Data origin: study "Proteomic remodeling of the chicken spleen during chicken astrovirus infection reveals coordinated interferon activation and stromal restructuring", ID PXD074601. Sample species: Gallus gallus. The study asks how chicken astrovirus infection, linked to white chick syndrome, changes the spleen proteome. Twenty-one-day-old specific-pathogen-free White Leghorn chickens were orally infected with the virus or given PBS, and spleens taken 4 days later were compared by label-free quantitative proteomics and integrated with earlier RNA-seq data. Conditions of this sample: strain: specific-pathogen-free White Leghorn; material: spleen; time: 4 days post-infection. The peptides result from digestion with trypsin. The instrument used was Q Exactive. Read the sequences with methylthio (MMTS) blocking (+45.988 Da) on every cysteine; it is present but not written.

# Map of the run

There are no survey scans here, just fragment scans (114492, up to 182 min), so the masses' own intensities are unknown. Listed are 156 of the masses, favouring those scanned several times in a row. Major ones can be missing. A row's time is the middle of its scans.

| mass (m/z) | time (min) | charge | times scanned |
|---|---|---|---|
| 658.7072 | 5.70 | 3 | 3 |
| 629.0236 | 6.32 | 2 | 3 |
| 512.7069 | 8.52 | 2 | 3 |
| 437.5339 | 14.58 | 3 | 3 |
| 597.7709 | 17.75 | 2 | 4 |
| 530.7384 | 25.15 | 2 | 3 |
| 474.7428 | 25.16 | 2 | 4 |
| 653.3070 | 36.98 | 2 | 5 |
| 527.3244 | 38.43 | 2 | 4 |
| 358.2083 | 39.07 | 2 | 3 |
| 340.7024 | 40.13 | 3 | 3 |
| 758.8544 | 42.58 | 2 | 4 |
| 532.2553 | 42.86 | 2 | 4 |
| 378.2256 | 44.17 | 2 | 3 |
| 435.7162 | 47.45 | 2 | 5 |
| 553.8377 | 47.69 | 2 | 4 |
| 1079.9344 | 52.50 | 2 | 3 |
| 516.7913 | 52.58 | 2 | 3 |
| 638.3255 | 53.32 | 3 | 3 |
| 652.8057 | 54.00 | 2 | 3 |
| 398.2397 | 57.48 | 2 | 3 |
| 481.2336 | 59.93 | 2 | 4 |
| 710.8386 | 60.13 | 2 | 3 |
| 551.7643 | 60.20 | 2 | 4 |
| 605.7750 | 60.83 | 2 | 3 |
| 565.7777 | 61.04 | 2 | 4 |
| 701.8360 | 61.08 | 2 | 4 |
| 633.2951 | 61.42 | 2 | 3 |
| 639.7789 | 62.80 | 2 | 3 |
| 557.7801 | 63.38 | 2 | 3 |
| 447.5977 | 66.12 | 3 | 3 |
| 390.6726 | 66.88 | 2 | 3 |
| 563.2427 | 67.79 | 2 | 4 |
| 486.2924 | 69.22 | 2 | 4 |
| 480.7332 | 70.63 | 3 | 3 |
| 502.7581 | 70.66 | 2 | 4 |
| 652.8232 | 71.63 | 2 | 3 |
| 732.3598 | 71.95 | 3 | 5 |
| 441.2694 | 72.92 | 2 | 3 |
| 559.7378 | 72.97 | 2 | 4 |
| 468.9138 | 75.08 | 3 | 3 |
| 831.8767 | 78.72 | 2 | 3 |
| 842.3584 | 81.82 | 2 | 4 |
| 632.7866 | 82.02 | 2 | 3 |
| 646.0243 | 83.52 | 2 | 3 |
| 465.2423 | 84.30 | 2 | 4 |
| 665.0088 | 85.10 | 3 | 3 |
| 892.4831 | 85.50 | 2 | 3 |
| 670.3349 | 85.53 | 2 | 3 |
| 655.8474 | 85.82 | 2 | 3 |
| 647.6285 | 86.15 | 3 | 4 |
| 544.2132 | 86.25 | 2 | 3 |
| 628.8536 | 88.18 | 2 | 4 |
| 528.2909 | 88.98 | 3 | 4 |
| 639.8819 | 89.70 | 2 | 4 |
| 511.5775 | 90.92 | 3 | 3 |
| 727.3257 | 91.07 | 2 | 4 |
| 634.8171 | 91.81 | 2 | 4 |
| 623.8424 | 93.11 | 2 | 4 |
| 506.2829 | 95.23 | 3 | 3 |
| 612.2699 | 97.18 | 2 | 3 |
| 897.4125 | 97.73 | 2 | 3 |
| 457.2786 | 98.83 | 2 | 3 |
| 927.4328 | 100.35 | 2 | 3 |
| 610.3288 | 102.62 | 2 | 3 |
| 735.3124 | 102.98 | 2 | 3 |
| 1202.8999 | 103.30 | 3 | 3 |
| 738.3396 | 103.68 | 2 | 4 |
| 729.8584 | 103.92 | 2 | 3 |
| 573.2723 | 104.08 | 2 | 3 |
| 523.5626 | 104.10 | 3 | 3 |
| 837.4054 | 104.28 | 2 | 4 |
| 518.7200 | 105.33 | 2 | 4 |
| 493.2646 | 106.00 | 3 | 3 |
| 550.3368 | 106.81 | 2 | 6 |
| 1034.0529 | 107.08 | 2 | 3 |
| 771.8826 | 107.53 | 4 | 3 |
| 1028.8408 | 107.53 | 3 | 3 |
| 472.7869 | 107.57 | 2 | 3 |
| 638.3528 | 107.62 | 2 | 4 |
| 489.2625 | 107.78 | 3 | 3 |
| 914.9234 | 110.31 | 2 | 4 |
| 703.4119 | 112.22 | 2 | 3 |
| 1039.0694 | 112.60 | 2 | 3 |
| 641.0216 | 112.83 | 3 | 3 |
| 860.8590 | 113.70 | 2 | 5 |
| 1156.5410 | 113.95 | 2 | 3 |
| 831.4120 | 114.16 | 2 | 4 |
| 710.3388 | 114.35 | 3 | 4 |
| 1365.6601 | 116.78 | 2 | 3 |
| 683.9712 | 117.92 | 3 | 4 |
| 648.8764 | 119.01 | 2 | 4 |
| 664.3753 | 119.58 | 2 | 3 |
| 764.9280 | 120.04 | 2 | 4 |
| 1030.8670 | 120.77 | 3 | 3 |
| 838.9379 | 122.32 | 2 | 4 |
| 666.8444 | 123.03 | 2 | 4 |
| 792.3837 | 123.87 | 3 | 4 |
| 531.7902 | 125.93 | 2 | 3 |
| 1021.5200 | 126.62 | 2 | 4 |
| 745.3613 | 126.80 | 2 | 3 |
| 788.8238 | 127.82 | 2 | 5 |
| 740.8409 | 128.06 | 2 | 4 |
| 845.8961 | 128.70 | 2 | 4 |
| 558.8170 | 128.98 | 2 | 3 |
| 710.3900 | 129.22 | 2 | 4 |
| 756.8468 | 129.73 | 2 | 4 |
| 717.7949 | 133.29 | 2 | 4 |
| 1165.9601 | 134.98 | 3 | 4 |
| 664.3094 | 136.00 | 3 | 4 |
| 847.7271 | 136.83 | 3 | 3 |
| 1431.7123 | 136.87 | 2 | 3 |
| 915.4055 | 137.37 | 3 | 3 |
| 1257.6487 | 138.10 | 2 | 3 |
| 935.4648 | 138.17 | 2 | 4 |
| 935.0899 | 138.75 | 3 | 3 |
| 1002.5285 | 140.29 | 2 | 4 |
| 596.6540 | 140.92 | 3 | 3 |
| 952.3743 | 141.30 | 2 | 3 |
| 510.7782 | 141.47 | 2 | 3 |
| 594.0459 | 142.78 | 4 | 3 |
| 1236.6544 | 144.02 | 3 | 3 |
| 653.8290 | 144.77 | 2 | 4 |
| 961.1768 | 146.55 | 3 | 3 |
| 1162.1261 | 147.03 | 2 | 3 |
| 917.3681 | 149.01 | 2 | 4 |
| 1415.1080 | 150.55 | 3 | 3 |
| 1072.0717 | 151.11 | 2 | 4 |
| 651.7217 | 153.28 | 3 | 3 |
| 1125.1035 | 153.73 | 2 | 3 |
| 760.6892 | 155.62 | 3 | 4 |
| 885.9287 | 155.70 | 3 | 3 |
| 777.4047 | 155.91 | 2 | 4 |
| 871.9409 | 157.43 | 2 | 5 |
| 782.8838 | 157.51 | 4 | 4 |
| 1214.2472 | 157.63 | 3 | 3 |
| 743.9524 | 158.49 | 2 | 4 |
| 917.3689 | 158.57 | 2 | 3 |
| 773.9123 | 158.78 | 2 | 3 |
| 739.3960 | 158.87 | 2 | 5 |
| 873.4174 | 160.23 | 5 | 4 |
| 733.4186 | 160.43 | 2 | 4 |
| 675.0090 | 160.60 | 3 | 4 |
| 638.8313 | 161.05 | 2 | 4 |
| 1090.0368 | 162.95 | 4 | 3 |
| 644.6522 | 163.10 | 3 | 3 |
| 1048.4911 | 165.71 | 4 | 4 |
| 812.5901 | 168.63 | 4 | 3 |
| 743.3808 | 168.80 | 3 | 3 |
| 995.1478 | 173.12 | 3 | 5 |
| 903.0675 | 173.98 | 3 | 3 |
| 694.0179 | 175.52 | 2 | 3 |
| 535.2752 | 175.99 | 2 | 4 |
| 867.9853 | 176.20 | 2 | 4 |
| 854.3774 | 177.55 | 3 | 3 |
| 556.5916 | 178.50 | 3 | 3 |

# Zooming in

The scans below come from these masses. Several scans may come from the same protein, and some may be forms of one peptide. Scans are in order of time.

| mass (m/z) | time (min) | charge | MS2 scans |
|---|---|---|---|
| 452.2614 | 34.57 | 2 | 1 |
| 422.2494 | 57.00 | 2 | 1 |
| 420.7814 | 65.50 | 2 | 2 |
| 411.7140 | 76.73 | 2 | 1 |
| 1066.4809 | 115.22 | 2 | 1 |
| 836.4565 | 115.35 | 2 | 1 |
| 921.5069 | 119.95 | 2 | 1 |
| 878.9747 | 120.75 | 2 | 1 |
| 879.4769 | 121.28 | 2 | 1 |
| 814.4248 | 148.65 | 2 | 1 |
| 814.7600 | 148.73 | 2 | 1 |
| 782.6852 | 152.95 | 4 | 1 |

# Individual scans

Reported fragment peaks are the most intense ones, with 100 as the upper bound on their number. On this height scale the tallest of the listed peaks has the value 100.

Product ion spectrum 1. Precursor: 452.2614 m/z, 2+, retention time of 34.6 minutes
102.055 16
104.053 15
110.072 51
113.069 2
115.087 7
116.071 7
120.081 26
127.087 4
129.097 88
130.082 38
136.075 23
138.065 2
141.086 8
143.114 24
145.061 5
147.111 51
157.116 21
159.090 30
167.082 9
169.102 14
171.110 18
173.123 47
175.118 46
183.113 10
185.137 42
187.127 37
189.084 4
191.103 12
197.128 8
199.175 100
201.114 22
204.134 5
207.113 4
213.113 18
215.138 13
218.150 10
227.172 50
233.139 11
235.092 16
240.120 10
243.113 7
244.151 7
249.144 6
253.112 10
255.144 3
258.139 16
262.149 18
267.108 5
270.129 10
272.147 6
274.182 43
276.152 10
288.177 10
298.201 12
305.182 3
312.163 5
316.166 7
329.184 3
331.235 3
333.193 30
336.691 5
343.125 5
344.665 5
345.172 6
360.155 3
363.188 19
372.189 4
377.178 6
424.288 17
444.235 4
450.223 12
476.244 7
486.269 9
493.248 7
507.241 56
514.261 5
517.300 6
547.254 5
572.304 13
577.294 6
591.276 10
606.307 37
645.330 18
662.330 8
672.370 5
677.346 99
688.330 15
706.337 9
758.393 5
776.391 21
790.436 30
Identified fragments:
y1 +K: 147.11
y2 +E: 276.15
y3 +S: 363.19
y4 +S: 450.22
y5 +G: 507.24
y6 +V: 606.31
y7 +A: 677.35
y8 +L: 790.44
b2 +IL: 227.17
y3-H2O: 345.17
E immonium: 102.06
What it could be:
  ILAVGSSEK, 0.99

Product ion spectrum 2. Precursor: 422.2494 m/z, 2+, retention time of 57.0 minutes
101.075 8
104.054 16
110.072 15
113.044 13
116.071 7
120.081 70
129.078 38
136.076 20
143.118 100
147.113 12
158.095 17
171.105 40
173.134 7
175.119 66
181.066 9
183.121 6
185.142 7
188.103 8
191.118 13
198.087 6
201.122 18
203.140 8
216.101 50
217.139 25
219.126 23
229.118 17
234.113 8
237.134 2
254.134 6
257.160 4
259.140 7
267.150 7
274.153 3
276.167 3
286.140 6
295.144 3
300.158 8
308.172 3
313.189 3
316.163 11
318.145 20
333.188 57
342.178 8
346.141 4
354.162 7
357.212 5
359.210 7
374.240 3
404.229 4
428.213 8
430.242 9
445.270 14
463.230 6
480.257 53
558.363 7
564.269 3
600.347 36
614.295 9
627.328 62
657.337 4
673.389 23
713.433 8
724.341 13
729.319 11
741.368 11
Identified fragments:
y1 +K: 147.11
y3 +QV: 374.24
y5 +LA: 558.36
y6 +D: 673.39
b3 +GID: 286.14
y3-NH3: 357.21
a2: 143.12
What it could be:
  GIDLAQVK, 0.98
Another precursor seems to contribute: TNFFGTR (2+), giving y1 175.12, y2 276.17, y3 333.19, y4 480.26, y5 627.33, y6 741.37

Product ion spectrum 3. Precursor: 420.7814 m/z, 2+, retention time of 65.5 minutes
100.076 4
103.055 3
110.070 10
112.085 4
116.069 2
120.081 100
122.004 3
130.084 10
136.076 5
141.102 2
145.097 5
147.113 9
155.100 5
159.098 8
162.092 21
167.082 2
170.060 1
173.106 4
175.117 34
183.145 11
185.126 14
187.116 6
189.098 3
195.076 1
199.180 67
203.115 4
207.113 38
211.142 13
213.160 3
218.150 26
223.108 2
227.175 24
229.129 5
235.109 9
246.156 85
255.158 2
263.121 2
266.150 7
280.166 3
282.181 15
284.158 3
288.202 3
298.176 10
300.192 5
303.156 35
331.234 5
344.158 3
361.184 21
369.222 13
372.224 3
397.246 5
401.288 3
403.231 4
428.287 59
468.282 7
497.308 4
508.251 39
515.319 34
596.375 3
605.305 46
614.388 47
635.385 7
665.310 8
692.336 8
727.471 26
Identified fragments:
y1 +K: 147.11
y2 +A: 218.15
y3 +L: 331.23
y4 +P: 428.29
y5 +S: 515.32
y6 +V: 614.39
y7 +L: 727.47
b2 +IL: 227.18
y1-NH3: 130.08
y5-H2O: 497.31
y6-H2O: 596.38
a2: 199.18
int(VSP-H2O): 266.15
int(SPL-H2O): 280.17
int(PLA): 282.18
int(VSP): 284.16
int(SPL): 298.18
int(LVS): 300.19
int(LVSP): 397.25
What it could be:
  ILVSPLAK, 0.99

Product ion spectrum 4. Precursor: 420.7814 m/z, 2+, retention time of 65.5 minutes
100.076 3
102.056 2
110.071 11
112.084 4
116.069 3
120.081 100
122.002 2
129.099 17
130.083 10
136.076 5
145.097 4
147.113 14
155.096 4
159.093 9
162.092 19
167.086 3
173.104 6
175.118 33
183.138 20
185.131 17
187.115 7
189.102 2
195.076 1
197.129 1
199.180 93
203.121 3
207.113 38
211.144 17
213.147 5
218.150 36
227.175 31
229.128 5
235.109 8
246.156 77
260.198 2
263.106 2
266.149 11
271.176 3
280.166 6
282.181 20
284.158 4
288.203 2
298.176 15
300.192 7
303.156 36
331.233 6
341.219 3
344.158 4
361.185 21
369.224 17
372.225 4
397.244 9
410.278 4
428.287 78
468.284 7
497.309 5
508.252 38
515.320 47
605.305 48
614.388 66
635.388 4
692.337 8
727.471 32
The same precursor as scan 3 and at about the same time. Shared peaks include that scan's b2, y1, y2, y3, y4, y5, y6 and y7.
Identified fragments:
y1 +K: 147.11
y2 +A: 218.15
y3 +L: 331.23
y4 +P: 428.29
y5 +S: 515.32
y6 +V: 614.39
y7 +L: 727.47
b2 +IL: 227.18
y4-H2O: 410.28
y5-H2O: 497.31
a2: 199.18
int(SPL-H2O): 280.17
int(PLA): 282.18
int(SPL): 298.18
int(LVS): 300.19
int(LVSP): 397.24
What it could be:
  ILVSPLAK, 0.99

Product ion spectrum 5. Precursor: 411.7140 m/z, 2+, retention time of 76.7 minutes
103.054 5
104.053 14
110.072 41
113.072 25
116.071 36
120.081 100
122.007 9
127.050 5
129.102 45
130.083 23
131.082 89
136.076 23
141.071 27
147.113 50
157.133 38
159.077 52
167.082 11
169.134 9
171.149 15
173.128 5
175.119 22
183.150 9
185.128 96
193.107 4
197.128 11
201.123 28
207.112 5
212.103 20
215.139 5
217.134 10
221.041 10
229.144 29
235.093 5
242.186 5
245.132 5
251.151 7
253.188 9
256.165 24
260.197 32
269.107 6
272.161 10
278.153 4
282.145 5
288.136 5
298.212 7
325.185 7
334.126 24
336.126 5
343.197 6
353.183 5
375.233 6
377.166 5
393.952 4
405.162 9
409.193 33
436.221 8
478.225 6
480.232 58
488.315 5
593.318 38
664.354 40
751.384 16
Identified fragments:
y1 +K: 147.11
y2 +L: 260.20
y3 +C: 409.19
y4 +A: 480.23
y5 +L: 593.32
y6 +A: 664.35
y7 +S: 751.38
b2 +AS: 159.08
b4 +AL: 343.20
y1-H2O: 129.10
y2-H2O: 242.19
b3-H2O: 212.10
b4-H2O: 325.19
a2: 131.08
int(ALA): 256.17
int(SAL): 272.16
int(LAC): 334.13
int(ALAC): 405.16
What it could be:
  ASALACLK, 0.99

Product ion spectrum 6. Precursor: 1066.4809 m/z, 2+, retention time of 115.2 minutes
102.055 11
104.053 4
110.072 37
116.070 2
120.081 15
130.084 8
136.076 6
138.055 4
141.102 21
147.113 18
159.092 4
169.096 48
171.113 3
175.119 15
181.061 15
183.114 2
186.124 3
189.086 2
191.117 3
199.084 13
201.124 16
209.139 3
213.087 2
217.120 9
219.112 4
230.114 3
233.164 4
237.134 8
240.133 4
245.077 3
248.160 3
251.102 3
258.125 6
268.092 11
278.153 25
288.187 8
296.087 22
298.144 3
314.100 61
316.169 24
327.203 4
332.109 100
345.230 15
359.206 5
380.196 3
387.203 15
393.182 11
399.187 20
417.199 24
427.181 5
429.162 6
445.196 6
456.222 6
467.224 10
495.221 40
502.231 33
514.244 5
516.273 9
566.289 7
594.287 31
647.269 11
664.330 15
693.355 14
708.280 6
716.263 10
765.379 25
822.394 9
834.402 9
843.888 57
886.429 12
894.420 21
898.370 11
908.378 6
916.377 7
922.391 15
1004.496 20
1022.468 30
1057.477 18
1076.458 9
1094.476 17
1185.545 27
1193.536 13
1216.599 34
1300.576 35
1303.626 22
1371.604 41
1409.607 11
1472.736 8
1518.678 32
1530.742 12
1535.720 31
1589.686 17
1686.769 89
Identified fragments:
y1 +K: 147.11
y2 +M: 278.15
y3 +D: 393.18
y6 +AVT: 664.33
y7 +T: 765.38
y8 +E: 894.42
y9 +Q: 1022.47
y10 +Y: 1185.55
y11 +D: 1300.58
y12 +A: 1371.60
y13 +F: 1518.68
y15 +PA: 1686.77
y15²⁺: 843.89
b3 +ESD: 332.11
b4 +I: 445.20
y1-NH3: 130.08
b3-H2O: 314.10
b4-H2O: 427.18
a1: 102.06
a2: 189.09
a4: 417.20
precursor-NH3²⁺: 1057.48
int(PA-CO): 141.10
int(PA): 169.10
int(AV): 171.11
int(VT-H2O): 183.11
int(AF-CO): 191.12
int(VT): 201.12
int(AF): 219.11
int(PAFA): 387.20
int(PAFAD): 502.23
M immonium: 104.05
F immonium: 120.08
Y immonium: 136.08
What it could be:
  ESDIPAFADYQETAVTDMK as its M+1 isotope, 0.99

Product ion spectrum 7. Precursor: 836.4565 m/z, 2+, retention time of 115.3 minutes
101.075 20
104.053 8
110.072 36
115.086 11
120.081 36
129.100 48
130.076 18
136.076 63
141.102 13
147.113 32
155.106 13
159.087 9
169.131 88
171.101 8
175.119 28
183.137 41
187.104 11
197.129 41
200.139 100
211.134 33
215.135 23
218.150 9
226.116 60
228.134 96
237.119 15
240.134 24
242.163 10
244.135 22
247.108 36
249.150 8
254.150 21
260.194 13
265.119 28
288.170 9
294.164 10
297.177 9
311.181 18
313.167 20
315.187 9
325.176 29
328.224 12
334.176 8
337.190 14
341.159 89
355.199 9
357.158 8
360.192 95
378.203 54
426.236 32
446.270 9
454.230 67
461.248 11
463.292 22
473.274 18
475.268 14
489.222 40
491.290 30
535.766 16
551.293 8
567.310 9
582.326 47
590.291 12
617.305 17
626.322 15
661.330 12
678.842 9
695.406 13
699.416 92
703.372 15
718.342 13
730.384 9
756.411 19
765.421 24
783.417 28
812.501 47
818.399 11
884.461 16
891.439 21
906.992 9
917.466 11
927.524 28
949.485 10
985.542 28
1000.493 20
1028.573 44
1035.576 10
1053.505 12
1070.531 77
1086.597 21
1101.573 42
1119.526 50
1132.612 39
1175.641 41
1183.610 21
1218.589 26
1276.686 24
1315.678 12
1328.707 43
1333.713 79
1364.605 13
Identified fragments:
y1 +R: 175.12
y6: 699.42
y7 +I: 812.50
y8 +D: 927.52
y9 +T: 1028.57
y10 +F: 1175.64
y11 +T: 1276.69
y12 +G: 1333.71
y14²⁺ +PV: 765.42
b3 +AAP: 240.13
y14-H2O²⁺: 756.41
a2: 115.09
int(PVG): 254.15
int(PVGT): 355.20
F immonium: 120.08
What it could be:
  AAPVGTFTDIPISNIR, 0.99

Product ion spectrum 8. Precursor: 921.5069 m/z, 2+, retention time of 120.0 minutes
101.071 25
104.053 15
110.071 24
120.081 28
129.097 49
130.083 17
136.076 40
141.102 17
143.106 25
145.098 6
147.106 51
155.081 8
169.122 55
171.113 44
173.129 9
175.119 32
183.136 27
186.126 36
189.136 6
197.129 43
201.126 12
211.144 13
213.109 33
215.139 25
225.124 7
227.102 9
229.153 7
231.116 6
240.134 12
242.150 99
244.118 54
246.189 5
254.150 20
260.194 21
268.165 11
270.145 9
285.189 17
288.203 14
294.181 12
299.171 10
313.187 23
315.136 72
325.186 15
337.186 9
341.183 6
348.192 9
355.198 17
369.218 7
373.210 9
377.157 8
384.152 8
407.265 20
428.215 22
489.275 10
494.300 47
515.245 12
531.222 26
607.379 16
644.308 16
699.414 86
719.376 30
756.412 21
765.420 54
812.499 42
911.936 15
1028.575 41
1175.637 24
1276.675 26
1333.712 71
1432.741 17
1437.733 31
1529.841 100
Relative to scan 7, this peptide measures about 170.10 Da heavier. The peaks in common include that scan's y1, y6, y7, y9, y10, y12 and y14²⁺.
Identified fragments:
y1 +R: 175.12
y2 +I: 288.20
y4 +SN: 489.28
y6 +PI: 699.41
y7 +I: 812.50
y9 +TD: 1028.58
y10 +F: 1175.64
y12 +GT: 1333.71
y14 +PV: 1529.84
y14²⁺: 765.42
b2 +VA: 171.11
b3 +A: 242.15
b4 +A: 313.19
y14-H2O²⁺: 756.41
int(AAP): 240.13
int(PVG): 254.15
int(APV): 268.17
int(APVG): 325.19
int(PVGT): 355.20
F immonium: 120.08
What it could be:
  VAAAPVGTFTDIPISNIR, 0.99

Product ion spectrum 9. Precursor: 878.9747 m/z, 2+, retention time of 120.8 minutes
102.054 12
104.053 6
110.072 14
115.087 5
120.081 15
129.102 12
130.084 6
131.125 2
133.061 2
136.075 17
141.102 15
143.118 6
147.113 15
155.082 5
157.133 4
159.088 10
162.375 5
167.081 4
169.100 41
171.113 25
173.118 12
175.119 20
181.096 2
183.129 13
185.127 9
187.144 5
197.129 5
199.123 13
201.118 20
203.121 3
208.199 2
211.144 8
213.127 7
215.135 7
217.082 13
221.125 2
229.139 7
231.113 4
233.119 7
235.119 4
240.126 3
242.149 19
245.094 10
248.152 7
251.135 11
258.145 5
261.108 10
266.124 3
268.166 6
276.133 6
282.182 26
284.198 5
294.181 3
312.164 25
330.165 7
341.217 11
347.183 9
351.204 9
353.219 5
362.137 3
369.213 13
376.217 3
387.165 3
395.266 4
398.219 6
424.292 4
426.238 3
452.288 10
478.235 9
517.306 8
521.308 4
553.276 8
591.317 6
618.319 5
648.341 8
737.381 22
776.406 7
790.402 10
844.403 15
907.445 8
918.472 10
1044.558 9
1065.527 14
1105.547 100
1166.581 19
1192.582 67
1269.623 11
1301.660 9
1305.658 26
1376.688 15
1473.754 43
Identified fragments:
y1 +R: 175.12
y5: 517.31
y6 +M: 648.34
y7 +Q: 776.41
y8 +M: 907.45
y10 +PT: 1105.55
y10²⁺: 553.28
y11 +S: 1192.58
y12 +L: 1305.66
y13 +A: 1376.69
y14 +P: 1473.75
y14²⁺: 737.38
b2 +VA: 171.11
b3 +L: 284.20
b5 +PA: 452.29
a2: 143.12
a5: 424.29
int(ALP): 282.18
int(ALPA): 353.22
int(PALS): 369.21
int(LPAL): 395.27
M immonium: 104.05
What it could be:
  VALPALSPTMQMGTIAR, 0.99
Another precursor seems to contribute: LSEMETFQAQLMAEK (2+), giving y1 147.11, b3 330.17, y4 478.24, y5 591.32, y8 918.47, y10 1166.58

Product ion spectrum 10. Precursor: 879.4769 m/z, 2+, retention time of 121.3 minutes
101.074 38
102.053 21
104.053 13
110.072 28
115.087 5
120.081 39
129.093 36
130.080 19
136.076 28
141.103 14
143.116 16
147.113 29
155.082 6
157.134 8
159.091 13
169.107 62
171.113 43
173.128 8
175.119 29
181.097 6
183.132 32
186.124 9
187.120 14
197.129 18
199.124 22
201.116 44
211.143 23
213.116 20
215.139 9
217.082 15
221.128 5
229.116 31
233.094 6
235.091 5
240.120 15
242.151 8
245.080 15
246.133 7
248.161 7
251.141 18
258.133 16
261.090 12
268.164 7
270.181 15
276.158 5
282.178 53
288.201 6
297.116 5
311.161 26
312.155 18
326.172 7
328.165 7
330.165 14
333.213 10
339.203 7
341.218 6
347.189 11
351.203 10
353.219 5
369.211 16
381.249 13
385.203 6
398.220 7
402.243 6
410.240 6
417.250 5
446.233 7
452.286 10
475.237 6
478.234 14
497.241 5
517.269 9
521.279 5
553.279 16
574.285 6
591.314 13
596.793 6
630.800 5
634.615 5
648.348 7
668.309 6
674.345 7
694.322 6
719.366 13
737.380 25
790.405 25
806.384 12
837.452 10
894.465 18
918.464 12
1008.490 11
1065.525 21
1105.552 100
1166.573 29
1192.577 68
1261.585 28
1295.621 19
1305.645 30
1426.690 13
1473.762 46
Identified fragments:
y1 +R: 175.12
y6: 648.35
y9 +TMQ: 1008.49
y10 +P: 1105.55
y10²⁺: 553.28
y11 +S: 1192.58
y11²⁺: 596.79
y14 +PAL: 1473.76
y14²⁺: 737.38
b2 +VA: 171.11
b4 +LP: 381.25
b5 +A: 452.29
a2: 143.12
int(ALPA): 353.22
int(PALS): 369.21
M immonium: 104.05
What it could be:
  VALPALSPTMQMGTIAR as its M+1 isotope, 0.99

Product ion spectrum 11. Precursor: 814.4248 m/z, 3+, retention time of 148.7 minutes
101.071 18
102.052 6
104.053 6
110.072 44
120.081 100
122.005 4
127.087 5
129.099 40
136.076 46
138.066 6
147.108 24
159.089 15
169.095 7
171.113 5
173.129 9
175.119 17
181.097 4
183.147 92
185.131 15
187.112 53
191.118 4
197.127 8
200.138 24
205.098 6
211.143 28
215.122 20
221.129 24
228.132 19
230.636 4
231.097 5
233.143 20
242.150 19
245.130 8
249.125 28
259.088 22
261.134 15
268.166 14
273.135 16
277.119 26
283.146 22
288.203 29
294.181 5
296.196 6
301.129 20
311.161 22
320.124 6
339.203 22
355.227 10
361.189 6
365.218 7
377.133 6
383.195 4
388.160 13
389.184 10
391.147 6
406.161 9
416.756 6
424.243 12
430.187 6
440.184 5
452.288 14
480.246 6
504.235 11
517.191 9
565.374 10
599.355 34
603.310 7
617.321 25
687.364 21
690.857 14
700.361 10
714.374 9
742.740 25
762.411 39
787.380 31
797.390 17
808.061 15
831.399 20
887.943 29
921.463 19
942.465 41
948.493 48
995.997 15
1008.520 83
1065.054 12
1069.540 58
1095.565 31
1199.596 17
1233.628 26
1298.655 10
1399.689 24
Identified fragments:
y2 +FK: 294.18
y3 +A: 365.22
y4 +D: 480.25
y8: 942.47
y10 +EK: 1199.60
y11 +V: 1298.66
y12²⁺ +T: 700.36
y14²⁺ +CI: 831.40
y15²⁺ +I: 887.94
y18²⁺ +GAI: 1008.52
y19²⁺ +I: 1065.05
int(IGA): 242.15
int(PIG): 268.17
int(PIGA): 339.20
int(PIGAI): 452.29
H immonium: 110.07
F immonium: 120.08
What it could be:
  DVPIGAIICITVEKPEHVDAFK as its M+1 isotope, 0.99

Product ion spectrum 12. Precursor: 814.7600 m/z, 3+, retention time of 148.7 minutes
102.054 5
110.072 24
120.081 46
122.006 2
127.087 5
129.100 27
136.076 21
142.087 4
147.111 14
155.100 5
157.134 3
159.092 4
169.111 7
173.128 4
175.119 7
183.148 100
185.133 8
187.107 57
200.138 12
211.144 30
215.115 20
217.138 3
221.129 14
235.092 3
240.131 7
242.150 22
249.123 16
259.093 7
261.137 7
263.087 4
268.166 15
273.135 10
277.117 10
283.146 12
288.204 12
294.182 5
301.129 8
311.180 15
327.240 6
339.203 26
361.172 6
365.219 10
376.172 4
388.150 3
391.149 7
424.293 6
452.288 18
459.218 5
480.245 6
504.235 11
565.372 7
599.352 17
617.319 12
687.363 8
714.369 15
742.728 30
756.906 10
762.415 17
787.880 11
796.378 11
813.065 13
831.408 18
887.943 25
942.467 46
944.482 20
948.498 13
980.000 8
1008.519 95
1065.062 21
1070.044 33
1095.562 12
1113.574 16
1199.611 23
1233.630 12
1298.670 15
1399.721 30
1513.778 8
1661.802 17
Identified fragments:
y1 +K: 147.11
y2 +F: 294.18
y3 +A: 365.22
y4 +D: 480.25
y8: 942.47
y10 +EK: 1199.61
y11 +V: 1298.67
y12 +T: 1399.72
y13²⁺ +I: 756.91
y14 +C: 1661.80
y14²⁺: 831.41
y15²⁺ +I: 887.94
y16²⁺ +I: 944.48
y17²⁺ +A: 980.00
y18²⁺ +G: 1008.52
y19²⁺ +I: 1065.06
y20²⁺ +P: 1113.57
y20³⁺: 742.73
a2: 187.11
int(PI-CO): 183.15
int(PI): 211.14
int(IC-CO): 235.09
int(IGA): 242.15
int(IC): 263.09
int(PIG): 268.17
int(PIGA): 339.20
int(IIC): 376.17
int(PIGAI): 452.29
int(PIGAII): 565.37
E immonium: 102.05
H immonium: 110.07
F immonium: 120.08
What it could be:
  DVPIGAIICITVEKPEHVDAFK as its M+2 isotope, 0.99

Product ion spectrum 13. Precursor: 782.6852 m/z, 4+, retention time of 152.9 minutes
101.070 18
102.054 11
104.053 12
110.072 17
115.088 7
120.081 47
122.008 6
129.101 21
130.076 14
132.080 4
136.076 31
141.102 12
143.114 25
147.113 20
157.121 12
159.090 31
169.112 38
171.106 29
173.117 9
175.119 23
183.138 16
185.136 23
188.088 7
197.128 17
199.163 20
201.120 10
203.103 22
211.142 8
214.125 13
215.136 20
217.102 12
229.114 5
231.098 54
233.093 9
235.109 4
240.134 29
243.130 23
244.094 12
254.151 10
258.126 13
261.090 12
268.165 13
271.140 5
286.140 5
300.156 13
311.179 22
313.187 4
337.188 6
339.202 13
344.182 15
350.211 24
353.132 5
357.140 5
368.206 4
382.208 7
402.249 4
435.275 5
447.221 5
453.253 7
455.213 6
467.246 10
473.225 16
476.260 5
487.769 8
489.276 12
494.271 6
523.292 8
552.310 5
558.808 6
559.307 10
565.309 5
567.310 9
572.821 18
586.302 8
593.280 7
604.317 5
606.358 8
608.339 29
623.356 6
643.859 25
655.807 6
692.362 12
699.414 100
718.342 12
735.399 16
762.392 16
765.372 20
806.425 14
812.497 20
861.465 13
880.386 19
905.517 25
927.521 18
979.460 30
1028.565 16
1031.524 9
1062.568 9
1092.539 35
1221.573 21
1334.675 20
Relative to scan 8, this peptide measures about 1285.71 Da heavier. The peaks in common include that scan's y1, y4, y6, y7 and y9.
Identified fragments:
y1 +R: 175.12
y3 +NI: 402.25
y4 +S: 489.28
y6 +PI: 699.41
y6²⁺: 350.21
y7 +I: 812.50
y8 +D: 927.52
y9 +T: 1028.57
b3 +VAP: 268.17
b4 +A: 339.20
b7 +PAV: 606.36
b8 +E: 735.40
b10 +AV: 905.52
int(APA): 240.13
int(PVG): 254.15
int(AVE): 300.16
int(AAAV): 313.19
int(APAP): 337.19
int(PAAAA): 382.21
int(PAVEAV): 567.31
E immonium: 102.05
F immonium: 120.08
What it could be:
  VAPAPAVEAVPAAAAVAAAPVGTFTDIPISNIR, 0.90

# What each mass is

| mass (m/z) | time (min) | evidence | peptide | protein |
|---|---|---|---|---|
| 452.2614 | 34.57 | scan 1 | ILAVGSSEK | DLAT |
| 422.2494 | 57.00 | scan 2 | GIDLAQVK | DLAT |
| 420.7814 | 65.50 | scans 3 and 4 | ILVSPLAK | DLAT |
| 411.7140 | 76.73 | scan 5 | ASALACLK | DLAT |
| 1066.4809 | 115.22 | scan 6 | ESDIPAFADYQETAVTDMK as its M+1 isotope | DLAT |
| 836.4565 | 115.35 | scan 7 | AAPVGTFTDIPISNIR | DLAT |
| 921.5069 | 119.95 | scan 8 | VAAAPVGTFTDIPISNIR | DLAT |
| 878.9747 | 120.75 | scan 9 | VALPALSPTMQMGTIAR | DLAT |
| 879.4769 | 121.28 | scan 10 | VALPALSPTMQMGTIAR as its M+1 isotope | DLAT |
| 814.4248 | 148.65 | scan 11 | DVPIGAIICITVEKPEHVDAFK as its M+1 isotope | DLAT |
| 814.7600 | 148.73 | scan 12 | DVPIGAIICITVEKPEHVDAFK as its M+2 isotope | DLAT |
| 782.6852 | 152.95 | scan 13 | VAPAPAVEAVPAAAAVAAAPVGTFTDIPISNIR | DLAT |

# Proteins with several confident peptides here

- Scans 1, 2, 3, 4, 5, 6, 7, 8, 9, 10, 11, 12 and 13: 10 peptides of Acetyltransferase component of pyruvate dehydrogenase complex (DLAT, A0A8V0ZWH3). These scans cover residues 73-89, 135-156, 277-295, 340-347, 354-361, 382-414, 468-475 and 572-580 of its 632 residues.